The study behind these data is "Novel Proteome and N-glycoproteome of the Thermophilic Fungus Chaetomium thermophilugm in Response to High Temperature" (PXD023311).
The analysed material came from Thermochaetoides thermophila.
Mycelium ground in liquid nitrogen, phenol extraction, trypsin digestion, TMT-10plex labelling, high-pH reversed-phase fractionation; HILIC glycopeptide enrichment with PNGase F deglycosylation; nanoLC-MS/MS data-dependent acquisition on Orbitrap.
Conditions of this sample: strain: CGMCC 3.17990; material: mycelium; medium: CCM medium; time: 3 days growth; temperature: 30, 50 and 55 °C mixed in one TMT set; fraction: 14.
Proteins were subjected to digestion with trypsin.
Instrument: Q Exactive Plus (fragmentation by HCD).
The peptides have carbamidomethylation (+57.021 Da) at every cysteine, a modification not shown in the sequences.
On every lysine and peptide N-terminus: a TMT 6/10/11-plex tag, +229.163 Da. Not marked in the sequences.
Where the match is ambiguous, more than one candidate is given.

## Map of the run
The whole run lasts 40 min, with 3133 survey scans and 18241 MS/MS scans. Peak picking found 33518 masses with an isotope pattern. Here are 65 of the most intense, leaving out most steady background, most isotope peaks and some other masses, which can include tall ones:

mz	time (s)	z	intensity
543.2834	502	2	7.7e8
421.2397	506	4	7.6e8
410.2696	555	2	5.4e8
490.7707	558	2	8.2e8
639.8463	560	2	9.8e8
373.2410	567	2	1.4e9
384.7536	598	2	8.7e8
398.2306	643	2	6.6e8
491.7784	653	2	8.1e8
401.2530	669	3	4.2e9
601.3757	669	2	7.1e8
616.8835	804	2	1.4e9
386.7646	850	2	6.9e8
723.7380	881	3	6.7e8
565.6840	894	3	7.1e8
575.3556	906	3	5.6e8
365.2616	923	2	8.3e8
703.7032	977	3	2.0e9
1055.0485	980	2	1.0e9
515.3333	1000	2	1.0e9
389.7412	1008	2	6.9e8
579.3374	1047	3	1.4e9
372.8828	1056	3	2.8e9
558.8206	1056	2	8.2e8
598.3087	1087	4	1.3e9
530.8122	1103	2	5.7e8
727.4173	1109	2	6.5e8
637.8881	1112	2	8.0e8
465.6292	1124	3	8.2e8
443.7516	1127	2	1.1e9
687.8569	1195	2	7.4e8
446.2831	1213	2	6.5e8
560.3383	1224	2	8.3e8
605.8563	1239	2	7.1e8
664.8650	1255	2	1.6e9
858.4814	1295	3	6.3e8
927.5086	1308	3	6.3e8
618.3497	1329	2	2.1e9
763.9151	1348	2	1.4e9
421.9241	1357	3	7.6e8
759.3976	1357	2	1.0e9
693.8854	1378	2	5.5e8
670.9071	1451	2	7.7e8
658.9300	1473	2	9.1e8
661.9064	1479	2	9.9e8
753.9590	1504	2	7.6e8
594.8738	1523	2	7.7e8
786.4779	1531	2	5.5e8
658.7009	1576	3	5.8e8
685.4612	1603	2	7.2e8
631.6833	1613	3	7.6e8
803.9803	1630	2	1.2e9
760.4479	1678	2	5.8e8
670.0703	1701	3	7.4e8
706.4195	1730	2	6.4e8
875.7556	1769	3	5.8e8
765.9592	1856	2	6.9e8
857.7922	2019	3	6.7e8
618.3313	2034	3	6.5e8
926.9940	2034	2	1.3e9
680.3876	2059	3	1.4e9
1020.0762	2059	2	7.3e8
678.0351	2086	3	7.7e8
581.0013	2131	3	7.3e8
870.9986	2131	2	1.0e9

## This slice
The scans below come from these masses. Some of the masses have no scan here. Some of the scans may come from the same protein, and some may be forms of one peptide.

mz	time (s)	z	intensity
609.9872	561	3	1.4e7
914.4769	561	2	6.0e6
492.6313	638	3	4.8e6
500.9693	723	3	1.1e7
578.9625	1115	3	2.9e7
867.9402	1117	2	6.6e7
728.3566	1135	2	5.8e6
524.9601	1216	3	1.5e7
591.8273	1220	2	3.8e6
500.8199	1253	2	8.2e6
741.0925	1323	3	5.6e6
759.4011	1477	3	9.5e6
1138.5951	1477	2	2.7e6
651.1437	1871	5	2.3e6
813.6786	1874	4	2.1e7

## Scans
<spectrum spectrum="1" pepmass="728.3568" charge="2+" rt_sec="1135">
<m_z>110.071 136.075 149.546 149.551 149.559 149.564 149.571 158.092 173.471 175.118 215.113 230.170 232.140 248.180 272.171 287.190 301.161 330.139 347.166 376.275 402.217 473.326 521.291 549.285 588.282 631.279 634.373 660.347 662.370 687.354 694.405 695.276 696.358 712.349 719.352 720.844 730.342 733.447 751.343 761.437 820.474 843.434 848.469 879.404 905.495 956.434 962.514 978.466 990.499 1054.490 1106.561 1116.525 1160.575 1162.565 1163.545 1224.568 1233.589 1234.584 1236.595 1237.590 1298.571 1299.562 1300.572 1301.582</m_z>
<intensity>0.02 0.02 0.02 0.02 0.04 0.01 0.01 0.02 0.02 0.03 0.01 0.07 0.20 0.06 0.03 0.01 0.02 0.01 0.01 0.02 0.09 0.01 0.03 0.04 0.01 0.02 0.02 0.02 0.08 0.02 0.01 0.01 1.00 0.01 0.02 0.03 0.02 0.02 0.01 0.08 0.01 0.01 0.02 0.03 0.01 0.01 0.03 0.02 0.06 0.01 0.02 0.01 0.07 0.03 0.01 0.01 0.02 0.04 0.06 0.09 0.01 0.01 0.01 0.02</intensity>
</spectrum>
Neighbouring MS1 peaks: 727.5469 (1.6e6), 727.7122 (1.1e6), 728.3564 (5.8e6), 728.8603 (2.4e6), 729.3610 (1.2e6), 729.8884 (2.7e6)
Possible identities:
* GDFLVSGGM[+15.9949]DGR (confidence 99%)
From: Uncharacterized protein (CTHT_0010920, G0S0R0, Chaetomium thermophilum)
Peak identities: precursor-CH4SO(2+) (696.358), y2 (232.140), b2 (402.217), b4 (662.370), b5 (761.437), b10-CH4SO (1160.575), whole tag (230.170), y10-CH4SO (990.499), b3 (549.285), y1 (175.118), b8 (962.514), a3 (521.291), b6 (848.469), y8-CH4SO (730.342), y7-CH4SO (631.279), precursor-H2O(2+) (719.352), a4 (634.373), a5 (733.447), y1-NH3 (158.092), b10 (1224.568), y10 (1054.490), y9-CH4SO (843.434), y7 (695.276), b1 (287.190), y3-NH3 (330.139), y3 (347.166), y2-NH3 (215.113), a6 (820.474), b7 (905.495)

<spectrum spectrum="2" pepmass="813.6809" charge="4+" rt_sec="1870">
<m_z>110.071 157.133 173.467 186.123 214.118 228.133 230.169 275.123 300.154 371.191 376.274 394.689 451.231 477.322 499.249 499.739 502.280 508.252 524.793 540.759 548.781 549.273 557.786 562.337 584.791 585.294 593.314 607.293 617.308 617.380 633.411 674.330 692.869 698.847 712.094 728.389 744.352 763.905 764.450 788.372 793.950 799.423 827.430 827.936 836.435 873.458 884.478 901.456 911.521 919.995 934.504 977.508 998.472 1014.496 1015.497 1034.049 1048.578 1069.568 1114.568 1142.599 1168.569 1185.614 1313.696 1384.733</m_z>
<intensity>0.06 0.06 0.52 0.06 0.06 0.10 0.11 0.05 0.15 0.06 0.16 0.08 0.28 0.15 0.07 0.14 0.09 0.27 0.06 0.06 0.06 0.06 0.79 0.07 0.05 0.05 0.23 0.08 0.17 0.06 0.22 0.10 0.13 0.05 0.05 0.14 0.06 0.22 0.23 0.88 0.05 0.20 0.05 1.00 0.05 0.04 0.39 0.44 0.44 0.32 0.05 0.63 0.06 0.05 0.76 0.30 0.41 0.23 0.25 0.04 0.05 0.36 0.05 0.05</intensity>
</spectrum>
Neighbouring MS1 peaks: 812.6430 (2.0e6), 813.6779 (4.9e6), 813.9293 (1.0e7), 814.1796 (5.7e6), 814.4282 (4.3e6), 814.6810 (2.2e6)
Possible identities:
* NGTDGNLNVAIDAIGAAAAQHHFMGVTK (confidence 99%)
From: Phospho-2-dehydro-3-deoxyheptonate aldolase (CTHT_0044960, G0S988, Chaetomium thermophilum)
Peak identities: y14(2+) (827.936), b6 (788.372), b8 (1015.497), y17(2+) (977.508), y6 (911.521), b7 (901.456), y7 (1048.578), y15(2+) (884.478), y16(2+) (919.995), y18(2+) (1034.049), b9 (1114.568), y5 (764.450), y19(2+) (1069.568), y4 (633.411), y12(2+) (763.905), y13(2+) (799.423), b4 (617.308), y1 (376.274), int(AID) (300.154), y2 (477.322), y11(2+) (728.389), y10(2+) (692.869), whole tag (230.169), int(NL) (228.133), b5 (674.330), b3 (502.280), int(NV) (214.118), int(NV-CO) (186.123), b8-NH3 (998.472), imm. H (110.071), y7(2+) (524.793), int(AIDA) (371.191), b10-NH3 (1168.569), y10 (1384.733), y9 (1313.696), int(HH) (275.123), a7 (873.458)

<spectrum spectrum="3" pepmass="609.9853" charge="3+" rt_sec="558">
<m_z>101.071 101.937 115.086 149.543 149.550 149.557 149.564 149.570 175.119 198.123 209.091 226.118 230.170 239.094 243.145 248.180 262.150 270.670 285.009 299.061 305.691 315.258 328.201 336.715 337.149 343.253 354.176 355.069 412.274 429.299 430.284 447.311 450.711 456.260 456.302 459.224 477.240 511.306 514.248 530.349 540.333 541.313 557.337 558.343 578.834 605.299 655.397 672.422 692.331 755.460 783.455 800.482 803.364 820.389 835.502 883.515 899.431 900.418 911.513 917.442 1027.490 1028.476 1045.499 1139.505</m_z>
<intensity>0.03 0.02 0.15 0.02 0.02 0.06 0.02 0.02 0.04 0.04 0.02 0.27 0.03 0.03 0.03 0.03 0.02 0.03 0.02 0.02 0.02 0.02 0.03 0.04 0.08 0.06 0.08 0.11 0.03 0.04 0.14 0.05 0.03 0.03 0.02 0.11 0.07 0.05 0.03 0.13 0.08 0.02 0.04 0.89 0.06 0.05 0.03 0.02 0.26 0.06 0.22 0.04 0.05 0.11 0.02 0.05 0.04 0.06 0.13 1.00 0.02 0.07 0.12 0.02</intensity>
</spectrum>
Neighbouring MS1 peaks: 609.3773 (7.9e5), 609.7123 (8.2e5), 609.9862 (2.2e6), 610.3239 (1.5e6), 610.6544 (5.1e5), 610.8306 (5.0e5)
Possible identities:
* LSQPQQPQSQSQSR (confidence 99%)
From: Uncharacterized protein (CTHT_0010920, G0S0R0, Chaetomium thermophilum)
Peak identities: y8 (917.442), b3 (558.343), int(QP) (226.118), y6 (692.331), b5 (783.455), b2 (430.284), b6 (911.513), a3 (530.349), y9 (1045.499), y8(2+) (459.224), y7 (820.389), int(QPQ) (354.176), b3-H2O (540.333), y9-NH3 (1028.476), y4 (477.240), y8-NH3 (900.418), a5 (755.460), b1 (343.253), y5 (605.299), a6 (883.515), y7-NH3 (803.364), y8-H2O (899.431), y1 (175.119), int(QP-CO) (198.123), imm. Q (101.071), whole tag (230.170), y8-NH3(2+) (450.711), b2-H2O (412.274), y9-H2O(2+) (514.248), b4 (655.397), y2 (262.150), y9-H2O (1027.490), a1 (315.258), b3-NH3 (541.313)

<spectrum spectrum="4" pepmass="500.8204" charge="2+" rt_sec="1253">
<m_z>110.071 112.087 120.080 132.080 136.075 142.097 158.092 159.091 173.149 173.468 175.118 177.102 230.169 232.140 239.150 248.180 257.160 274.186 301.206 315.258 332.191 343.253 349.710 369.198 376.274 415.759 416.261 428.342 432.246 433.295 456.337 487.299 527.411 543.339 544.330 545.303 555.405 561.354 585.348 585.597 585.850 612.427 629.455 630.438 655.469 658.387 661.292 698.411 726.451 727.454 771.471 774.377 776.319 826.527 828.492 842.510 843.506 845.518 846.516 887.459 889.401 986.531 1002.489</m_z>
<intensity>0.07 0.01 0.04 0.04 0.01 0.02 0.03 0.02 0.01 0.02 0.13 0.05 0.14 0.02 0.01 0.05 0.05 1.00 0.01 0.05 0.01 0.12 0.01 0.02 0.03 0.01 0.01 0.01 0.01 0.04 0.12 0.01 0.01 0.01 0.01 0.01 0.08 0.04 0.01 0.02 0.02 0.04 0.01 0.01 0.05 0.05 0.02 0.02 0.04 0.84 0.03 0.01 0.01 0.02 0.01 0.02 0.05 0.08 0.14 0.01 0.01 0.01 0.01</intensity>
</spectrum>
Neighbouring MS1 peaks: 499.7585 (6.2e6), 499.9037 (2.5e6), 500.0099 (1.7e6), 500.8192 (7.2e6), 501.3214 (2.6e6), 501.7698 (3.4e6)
Possible identities:
* LLVGDVR (confidence 98%)
From: BAG domain-containing protein (CTHT_0068850, G0SH62, Chaetomium thermophilum)
Peak identities: y2 (274.186), b5 (727.454), whole tag (230.169), y1 (175.118), b1 (343.253), b2 (456.337), b3 (555.405), a1 (315.258), y2-NH3 (257.160), y6 (658.387), b4 (612.427), y1-NH3 (158.092), b6 (826.527), a2 (428.342), imm. R-NH3 (112.087), y5 (545.303), a3 (527.411)

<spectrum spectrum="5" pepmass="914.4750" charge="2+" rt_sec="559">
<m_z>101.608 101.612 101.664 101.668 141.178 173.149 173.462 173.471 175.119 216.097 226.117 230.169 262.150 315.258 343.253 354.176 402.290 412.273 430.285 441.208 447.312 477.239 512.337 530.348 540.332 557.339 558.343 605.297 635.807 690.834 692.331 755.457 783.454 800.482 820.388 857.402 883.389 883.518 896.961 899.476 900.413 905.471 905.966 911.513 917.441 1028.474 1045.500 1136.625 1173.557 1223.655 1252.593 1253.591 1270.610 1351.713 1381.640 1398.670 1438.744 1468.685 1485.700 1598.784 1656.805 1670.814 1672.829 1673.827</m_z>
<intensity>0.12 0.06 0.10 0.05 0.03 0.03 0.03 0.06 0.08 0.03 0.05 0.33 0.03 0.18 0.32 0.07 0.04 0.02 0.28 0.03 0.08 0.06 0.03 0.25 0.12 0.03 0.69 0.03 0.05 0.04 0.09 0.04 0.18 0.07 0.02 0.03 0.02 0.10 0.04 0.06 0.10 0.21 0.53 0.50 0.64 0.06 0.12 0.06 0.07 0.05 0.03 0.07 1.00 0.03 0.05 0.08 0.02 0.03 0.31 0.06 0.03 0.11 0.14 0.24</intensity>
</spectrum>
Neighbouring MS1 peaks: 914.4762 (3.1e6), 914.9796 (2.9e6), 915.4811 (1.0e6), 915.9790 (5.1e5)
The same neutral mass as scan 3, at another charge and at about the same time. The peaks in common include scan 3's y1, y2, y4, y5, y6, y7, y8 and y9.
Possible identities:
* LSQPQQPQSQSQSR (confidence 99%)
From: Uncharacterized protein (CTHT_0010920, G0S0R0, Chaetomium thermophilum)
Peak identities: y11 (1270.610), b3 (558.343), y8 (917.441), precursor-NH3(2+) (905.966), b6 (911.513), whole tag (230.169), b1 (343.253), y13 (1485.700), b2 (430.285), a3 (530.348), precursor-H2O(2+) (905.471), b5 (783.454), a1 (315.258), y9 (1045.500), b3-H2O (540.332), a6 (883.518), y8-NH3 (900.413), y6 (692.331), y12 (1398.670), y1 (175.119), y10 (1173.557), y11-NH3 (1253.591), int(QPQ) (354.176), b8 (1136.625), y4 (477.239), y9-NH3 (1028.474), b9 (1223.655), int(QP) (226.117), y11(2+) (635.807), y12-NH3 (1381.640), a2 (402.290), a5 (755.457), y12-H2O(2+) (690.834), b10 (1351.713), int(SQ) (216.097), y5 (605.297), int(SQPQ) (441.208), y13-NH3 (1468.685), y2 (262.150), y11-H2O (1252.593), b11 (1438.744), b2-H2O (412.273), y7 (820.388)

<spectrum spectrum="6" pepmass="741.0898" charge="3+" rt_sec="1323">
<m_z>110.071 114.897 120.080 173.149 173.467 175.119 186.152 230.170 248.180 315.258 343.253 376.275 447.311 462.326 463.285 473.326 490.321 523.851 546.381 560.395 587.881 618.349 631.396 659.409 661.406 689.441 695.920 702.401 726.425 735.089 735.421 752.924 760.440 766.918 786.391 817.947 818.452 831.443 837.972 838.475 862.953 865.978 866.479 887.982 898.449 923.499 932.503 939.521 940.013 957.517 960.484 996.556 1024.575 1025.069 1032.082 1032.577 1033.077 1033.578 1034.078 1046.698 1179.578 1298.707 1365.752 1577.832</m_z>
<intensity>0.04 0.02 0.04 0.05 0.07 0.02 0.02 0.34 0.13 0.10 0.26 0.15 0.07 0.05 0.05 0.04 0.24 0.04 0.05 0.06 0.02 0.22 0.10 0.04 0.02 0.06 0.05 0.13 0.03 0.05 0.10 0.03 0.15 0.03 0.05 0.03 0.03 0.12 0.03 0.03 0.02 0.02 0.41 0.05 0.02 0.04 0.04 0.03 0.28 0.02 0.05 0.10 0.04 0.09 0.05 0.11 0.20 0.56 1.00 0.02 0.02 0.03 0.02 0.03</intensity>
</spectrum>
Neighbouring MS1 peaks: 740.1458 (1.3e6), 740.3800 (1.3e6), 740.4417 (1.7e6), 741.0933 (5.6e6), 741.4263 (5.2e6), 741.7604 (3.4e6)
Possible identities:
* LFPDEESQKELAK (confidence 99%)
From: Reverse transcriptase domain-containing protein (CTHT_0008870, G0S062, Chaetomium thermophilum)
Peak identities: y11(2+) (866.479), whole tag (230.170), y12(2+) (940.013), b1 (343.253), b2 (490.321), y1 (376.275), y9(2+) (760.440), b4 (702.401), b5 (831.443), y7(2+) (631.396), a1 (315.258), precursor-NH3(3+) (735.421), y2 (447.311), y4 (689.441), y3 (560.395), precursor-H2O(3+) (735.089), b6 (960.484), b11(2+) (887.982), a2 (462.326), y8(2+) (695.920), b12(2+) (923.499), imm. F (120.080), y5(2+) (523.851), y10(2+) M+1 (818.452), y10(2+) (817.947), b9(2+) (766.918), y5 (1046.698), y6(2+) (587.881)

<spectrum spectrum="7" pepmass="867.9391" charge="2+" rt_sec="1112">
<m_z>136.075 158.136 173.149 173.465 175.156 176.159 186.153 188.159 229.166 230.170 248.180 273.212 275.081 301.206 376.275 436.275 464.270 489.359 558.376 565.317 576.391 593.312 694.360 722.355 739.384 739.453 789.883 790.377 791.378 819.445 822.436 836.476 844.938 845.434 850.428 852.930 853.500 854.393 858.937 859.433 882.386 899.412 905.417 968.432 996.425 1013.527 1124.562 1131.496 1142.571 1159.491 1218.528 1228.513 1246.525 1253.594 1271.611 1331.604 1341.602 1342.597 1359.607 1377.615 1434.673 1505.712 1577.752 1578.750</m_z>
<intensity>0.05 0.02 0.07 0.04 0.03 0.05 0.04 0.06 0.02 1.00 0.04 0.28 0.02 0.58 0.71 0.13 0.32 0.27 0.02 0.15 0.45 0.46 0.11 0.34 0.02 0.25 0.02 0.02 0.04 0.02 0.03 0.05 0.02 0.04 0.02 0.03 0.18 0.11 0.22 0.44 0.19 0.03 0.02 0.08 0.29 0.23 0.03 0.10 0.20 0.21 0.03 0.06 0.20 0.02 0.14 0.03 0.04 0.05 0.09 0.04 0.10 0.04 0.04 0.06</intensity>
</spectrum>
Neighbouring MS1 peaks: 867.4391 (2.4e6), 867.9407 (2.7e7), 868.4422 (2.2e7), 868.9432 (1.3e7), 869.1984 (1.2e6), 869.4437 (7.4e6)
Possible identities:
* AYEECNYSLK (confidence 99%)
From: MICOS complex subunit MIC10 (CTHT_0022940, G0S4I4, Chaetomium thermophilum)
Peak identities: whole tag (230.170), y1 (376.275), b1 (301.206), b3 (593.312), y3 (576.391), precursor-NH3(2+) (859.433), b4 (722.355), b2 (464.270), b6 (996.425), a1 (273.212), y2 (489.359), y4 (739.453), y6 (1013.527), precursor-H2O(2+) (858.937), b7 (1159.491), b8 (1246.525), y7 (1142.571), b5 (882.386), y5 (853.500), a3 (565.317), y8 (1271.611), a2 (436.275), a5 (854.393), a4 (694.360), y9 (1434.673), a7 (1131.496), b9 (1359.607), a6 (968.432), b8-H2O (1228.513), y5-NH3 (836.476), imm. Y (136.075), b9-H2O M+1 (1342.597), b9-H2O (1341.602), a8 (1218.528), a9 (1331.604), y7-H2O (1124.562), y8-H2O (1253.594), y3-H2O (558.376), int(CN) (275.081)

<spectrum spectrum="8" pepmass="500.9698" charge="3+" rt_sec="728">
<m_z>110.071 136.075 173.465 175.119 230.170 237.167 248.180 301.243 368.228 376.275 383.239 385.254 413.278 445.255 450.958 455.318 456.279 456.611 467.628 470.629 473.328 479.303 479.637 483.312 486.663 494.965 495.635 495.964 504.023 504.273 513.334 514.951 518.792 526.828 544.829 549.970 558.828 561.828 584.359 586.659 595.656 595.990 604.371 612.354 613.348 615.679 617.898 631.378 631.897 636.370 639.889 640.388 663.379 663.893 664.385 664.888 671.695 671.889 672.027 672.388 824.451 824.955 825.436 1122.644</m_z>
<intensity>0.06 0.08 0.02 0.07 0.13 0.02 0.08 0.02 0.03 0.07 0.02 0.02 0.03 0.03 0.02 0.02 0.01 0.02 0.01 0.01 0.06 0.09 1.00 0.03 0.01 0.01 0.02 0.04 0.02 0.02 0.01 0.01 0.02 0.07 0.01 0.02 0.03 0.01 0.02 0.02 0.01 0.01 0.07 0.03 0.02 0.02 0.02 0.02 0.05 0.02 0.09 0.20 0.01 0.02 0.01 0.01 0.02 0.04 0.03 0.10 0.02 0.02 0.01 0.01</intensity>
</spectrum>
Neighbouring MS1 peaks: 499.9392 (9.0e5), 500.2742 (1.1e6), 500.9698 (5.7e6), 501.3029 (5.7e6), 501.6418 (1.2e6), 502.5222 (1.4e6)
Possible identities:
* PGVEM[+15.9949]KPLR (confidence 90%)
From: Phospho-2-dehydro-3-deoxyheptonate aldolase (CTHT_0044960, G0S988, Chaetomium thermophilum)
Peak identities: precursor-CH4SO(3+) (479.637), whole tag (230.170), y1 (175.119), b6(2+) (558.828), b4 (612.354), y3-NH3 (368.228), b3 (483.312), a3 (455.318), a4 (584.359), b8(2+) (663.893), y3 (385.254), precursor-H2O(3+) (494.965)

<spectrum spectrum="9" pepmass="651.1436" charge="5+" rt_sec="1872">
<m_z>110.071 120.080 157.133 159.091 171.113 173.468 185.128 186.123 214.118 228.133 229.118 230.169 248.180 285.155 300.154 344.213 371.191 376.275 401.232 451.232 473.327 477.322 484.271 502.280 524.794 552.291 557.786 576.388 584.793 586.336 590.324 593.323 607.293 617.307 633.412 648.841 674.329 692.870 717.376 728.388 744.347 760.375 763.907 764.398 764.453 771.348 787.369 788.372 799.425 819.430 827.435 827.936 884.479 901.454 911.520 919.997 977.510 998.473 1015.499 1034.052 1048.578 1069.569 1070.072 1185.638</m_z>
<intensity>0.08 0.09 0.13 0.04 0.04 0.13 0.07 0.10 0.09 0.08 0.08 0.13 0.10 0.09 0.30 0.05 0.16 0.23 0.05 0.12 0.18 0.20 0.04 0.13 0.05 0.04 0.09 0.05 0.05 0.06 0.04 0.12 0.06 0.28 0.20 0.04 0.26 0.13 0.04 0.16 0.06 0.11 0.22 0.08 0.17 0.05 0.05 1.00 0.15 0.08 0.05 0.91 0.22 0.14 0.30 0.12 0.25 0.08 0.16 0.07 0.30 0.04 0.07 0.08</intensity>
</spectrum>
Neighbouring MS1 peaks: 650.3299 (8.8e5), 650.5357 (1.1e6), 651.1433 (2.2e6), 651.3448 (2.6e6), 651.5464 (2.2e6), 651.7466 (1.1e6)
The same neutral mass as scan 2, in a different charge state and at about the same time. Recurring here: that scan's y12(2+), y13(2+), y14(2+), y15(2+), y16(2+), y17(2+), y18(2+) and y19(2+).
Possible identities:
* NGTDGNLNVAIDAIGAAAAQHHFMGVTK (confidence 99%)
From: Phospho-2-dehydro-3-deoxyheptonate aldolase (CTHT_0044960, G0S988, Chaetomium thermophilum)
Peak identities: b6 (788.372), y14(2+) (827.936), y6 (911.520), y7 (1048.578), int(AID) (300.154), b4 (617.307), b5 (674.329), y17(2+) (977.510), y1 (376.275), y12(2+) (763.907), y15(2+) (884.479), y4 (633.412), y2 (477.322), y5 (764.453), int(AIDA) (371.191), y11(2+) (728.388), b8 (1015.499), y13(2+) (799.425), b7 (901.454), int(AI-CO) (157.133), b3 (502.280), whole tag (230.169), y10(2+) (692.870), y16(2+) (919.997), y8(2+) (593.323), a6 (760.375), int(NV-CO) (186.123), imm. F (120.080), int(NV) (214.118), int(GNL) (285.155), int(ID) (229.118), y8 (1185.638), b8-NH3 (998.473), imm. H (110.071), int(NL) (228.133), y14-NH3(2+) (819.430), y18(2+) (1034.052), int(AI) (185.128), y19(2+) M+1 (1070.072), b2 (401.232), y3 (576.388), b6-NH3 (771.348), b1 (344.213), y7(2+) (524.794), int(VA) (171.113), y19(2+) (1069.569), b3-H2O (484.271), y14(3+) (552.291), y9-NH3(2+) (648.841)

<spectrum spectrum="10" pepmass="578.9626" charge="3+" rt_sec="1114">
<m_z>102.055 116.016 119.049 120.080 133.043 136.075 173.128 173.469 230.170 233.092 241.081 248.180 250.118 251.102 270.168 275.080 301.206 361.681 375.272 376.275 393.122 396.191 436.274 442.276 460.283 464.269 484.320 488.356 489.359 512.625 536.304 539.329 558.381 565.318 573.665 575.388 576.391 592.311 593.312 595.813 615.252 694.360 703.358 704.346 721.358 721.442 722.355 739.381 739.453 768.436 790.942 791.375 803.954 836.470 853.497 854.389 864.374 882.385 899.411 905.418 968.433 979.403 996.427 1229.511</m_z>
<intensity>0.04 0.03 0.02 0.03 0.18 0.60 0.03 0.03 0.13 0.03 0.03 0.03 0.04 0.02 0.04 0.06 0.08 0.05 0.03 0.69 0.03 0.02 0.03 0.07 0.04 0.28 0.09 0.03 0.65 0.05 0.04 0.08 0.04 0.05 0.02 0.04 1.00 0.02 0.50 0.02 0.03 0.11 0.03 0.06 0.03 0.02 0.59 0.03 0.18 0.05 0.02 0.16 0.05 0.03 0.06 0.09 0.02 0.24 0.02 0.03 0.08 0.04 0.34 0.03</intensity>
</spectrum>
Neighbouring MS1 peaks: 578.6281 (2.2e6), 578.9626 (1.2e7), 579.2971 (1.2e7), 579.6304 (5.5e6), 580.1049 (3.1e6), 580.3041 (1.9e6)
The same neutral mass as scan 7, at another charge and at about the same time. Shared peaks include that scan's b4, b5, b6, y1, y2, y3, y4 and y5.
Possible identities:
* AYEECNYSLK (confidence 99%)
From: MICOS complex subunit MIC10 (CTHT_0022940, G0S4I4, Chaetomium thermophilum)
Peak identities: y3 (576.391), y1 (376.275), y2 (489.359), imm. Y (136.075), b4 (722.355), b3 (593.312), b6 (996.427), b2 (464.269), b5 (882.385), y4 (739.453), imm. C(cam) (133.043), whole tag (230.170), a4 (694.360), a5 (854.389), b1 (301.206), a6 (968.433), int(CN) (275.080), y5 (853.497), b4-H2O (704.346), a3 (565.318), imm. E (102.055), b6-NH3 (979.403), y3-H2O (558.381), y5-NH3 (836.470), int(YS-H2O) (233.092), a2 (436.274), b5-H2O (864.374), int(YS) (251.102), y4-H2O (721.442)

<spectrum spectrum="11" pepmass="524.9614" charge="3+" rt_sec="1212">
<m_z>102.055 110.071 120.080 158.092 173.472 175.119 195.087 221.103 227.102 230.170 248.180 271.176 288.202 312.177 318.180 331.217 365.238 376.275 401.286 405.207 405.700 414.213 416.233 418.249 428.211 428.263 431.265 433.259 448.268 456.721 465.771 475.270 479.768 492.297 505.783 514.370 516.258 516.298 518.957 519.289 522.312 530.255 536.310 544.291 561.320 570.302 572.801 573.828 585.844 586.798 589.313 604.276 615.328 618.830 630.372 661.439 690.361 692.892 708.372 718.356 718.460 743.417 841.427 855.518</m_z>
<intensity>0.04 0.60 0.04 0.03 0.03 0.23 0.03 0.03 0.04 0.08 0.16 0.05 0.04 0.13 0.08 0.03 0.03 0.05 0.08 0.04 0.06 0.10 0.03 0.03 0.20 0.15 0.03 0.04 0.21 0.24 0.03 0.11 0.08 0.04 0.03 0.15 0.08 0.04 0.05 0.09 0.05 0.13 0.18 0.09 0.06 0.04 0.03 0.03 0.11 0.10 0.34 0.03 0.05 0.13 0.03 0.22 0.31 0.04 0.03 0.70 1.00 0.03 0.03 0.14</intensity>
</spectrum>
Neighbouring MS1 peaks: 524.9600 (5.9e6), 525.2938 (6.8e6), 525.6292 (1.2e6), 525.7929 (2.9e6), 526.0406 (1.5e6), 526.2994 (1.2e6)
Possible identities:
* TSGNEHGFLILR (confidence 99%)
From: Phospho-2-dehydro-3-deoxyheptonate aldolase (CTHT_0044960, G0S988, Chaetomium thermophilum)
Peak identities: y6 (718.460), b5 (718.356), imm. H (110.071), b4 (589.313), a5 (690.361), b7(2+) (456.721), y1 (175.119), y5 (661.439), b6(2+) (428.211), y7(2+) (428.263), y4 (514.370), y7 (855.518), b8(2+) (530.255), b3 (475.270), b9(2+) (586.798), precursor-NH3(3+) (519.289), whole tag (230.170), y3 (401.286), int(GFL) (318.180), a4 (561.320), precursor-H2O(3+) (518.957), y2-NH3 (271.176), imm. E (102.055), y2 (288.202), imm. F (120.080), b1 (331.217), y1-NH3 (158.092), b2 (418.249), int(HG) (195.087), int(GFLI) (431.265)

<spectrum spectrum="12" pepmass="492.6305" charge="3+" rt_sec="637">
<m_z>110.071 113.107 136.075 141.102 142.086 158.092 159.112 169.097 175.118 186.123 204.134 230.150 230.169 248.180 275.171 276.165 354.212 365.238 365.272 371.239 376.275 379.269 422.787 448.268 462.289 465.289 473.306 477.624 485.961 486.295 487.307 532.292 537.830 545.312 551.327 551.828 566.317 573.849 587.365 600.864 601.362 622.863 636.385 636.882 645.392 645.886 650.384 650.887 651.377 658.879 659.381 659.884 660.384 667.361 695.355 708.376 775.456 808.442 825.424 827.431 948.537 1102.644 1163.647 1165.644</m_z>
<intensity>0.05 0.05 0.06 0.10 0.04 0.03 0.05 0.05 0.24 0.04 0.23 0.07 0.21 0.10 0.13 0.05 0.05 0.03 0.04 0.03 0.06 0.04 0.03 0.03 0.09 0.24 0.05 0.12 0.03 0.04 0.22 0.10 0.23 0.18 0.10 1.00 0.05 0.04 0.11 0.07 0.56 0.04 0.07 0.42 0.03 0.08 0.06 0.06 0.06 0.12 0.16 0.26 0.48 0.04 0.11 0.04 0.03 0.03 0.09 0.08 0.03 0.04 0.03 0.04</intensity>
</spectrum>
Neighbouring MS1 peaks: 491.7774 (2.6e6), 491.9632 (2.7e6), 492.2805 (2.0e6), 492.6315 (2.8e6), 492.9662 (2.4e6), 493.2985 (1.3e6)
Possible identities:
* LSDSNKPVR picked at isotope +2 (confidence 50%)
From: BAG domain-containing protein (CTHT_0068850, G0SH62, Chaetomium thermophilum), if the peptide is right
Peak identities: y1 (175.118), y6(2+) (465.289), whole tag (230.169), b3 (545.312), b8(2+) M+1 (650.887), b8(2+) (650.384), y3-NH3 (354.212), y8(2+) (566.317), y3(2+) (186.123), precursor-H2O(3+) M+1 (486.295), y3 (371.239), y1-NH3 (158.092), precursor-H2O(3+) (485.961)

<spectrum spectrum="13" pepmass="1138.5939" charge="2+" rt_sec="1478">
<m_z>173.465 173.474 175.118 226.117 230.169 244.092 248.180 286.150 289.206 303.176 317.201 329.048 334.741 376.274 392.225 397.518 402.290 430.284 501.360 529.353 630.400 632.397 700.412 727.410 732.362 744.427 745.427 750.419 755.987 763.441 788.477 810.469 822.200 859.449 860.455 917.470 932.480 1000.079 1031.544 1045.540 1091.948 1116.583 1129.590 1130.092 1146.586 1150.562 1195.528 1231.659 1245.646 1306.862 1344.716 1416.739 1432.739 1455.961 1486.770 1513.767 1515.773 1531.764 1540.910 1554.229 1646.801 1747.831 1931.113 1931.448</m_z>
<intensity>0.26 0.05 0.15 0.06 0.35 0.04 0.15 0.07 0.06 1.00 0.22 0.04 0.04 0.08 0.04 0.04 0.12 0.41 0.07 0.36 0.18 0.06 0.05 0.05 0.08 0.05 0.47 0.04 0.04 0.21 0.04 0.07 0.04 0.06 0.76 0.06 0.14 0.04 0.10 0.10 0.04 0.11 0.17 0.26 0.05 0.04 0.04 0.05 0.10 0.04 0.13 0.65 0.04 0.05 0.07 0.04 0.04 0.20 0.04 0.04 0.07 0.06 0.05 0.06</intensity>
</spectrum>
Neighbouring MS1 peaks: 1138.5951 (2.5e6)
Possible identities:
* SLVTDN[+0.9840]GQTVVSLTNVDQR (confidence 99%)
From: Uncharacterized protein (CTHT_0010920, G0S0R0, Chaetomium thermophilum)
Peak identities: y2 (303.176), b6 (860.455), y13 (1416.739), b5 (745.427), b2 (430.284), b3 (529.353), whole tag (230.169), precursor-NH3(2+) (1130.092), b1 (317.201), y14 (1531.764), b4 (630.400), precursor-H2O(2+) (1129.590), y1 (175.118), y8 (932.480), b11 (1344.716), a2 (402.290), b8 (1045.540), b10 (1245.646), y9 (1031.544), y6 (732.362), a3 (501.360), y2-NH3 (286.150), y15 (1646.801), b7 (917.470), y16 (1747.831), a1 (289.206), b9 (1146.586), y11 (1231.659), b5-H2O (727.410), y14-H2O (1513.767), int(DQ) (244.092)

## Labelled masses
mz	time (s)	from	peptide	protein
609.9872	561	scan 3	LSQPQQPQSQSQSR	Uncharacterized protein (G0S0R0)
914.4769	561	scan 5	LSQPQQPQSQSQSR	Uncharacterized protein (G0S0R0)
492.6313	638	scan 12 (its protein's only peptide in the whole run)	LSDSNKPVR picked at isotope +2 (uncertain)	BAG domain-containing protein (G0SH62), if the peptide is right (rests on one peptide)
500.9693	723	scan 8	PGVEM[+15.9949]KPLR	Phospho-2-dehydro-3-deoxyheptonate aldolase (G0S988)
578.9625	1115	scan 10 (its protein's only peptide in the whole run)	AYEECNYSLK	MICOS complex subunit MIC10 (G0S4I4) (rests on one peptide)
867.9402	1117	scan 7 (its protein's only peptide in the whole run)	AYEECNYSLK	MICOS complex subunit MIC10 (G0S4I4) (rests on one peptide)
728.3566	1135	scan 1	GDFLVSGGM[+15.9949]DGR	Uncharacterized protein (G0S0R0)
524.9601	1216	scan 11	TSGNEHGFLILR	Phospho-2-dehydro-3-deoxyheptonate aldolase (G0S988)
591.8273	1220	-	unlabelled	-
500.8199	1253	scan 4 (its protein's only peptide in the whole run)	LLVGDVR	BAG domain-containing protein (G0SH62) (rests on one peptide)
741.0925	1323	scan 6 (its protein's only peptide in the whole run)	LFPDEESQKELAK	Reverse transcriptase domain-containing protein (G0S062) (rests on one peptide)
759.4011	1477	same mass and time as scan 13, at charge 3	SLVTDN[+0.9840]GQTVVSLTNVDQR	Uncharacterized protein (G0S0R0)
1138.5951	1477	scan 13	SLVTDN[+0.9840]GQTVVSLTNVDQR	Uncharacterized protein (G0S0R0)
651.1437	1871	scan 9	NGTDGNLNVAIDAIGAAAAQHHFMGVTK	Phospho-2-dehydro-3-deoxyheptonate aldolase (G0S988)
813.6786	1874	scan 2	NGTDGNLNVAIDAIGAAAAQHHFMGVTK	Phospho-2-dehydro-3-deoxyheptonate aldolase (G0S988)

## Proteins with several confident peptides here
- Scans 1, 3, 5 and 13: 3 peptides of Uncharacterized protein (CTHT_0010920, G0S0R0, Chaetomium thermophilum). These scans cover residues 152-163, 277-295 and 331-344 of its 533 residues.
- Scans 2, 8, 9 and 11: 3 peptides of Phospho-2-dehydro-3-deoxyheptonate aldolase (CTHT_0044960, G0S988, Chaetomium thermophilum). These scans cover residues 2-10, 193-220 and 229-240 of its 377 residues.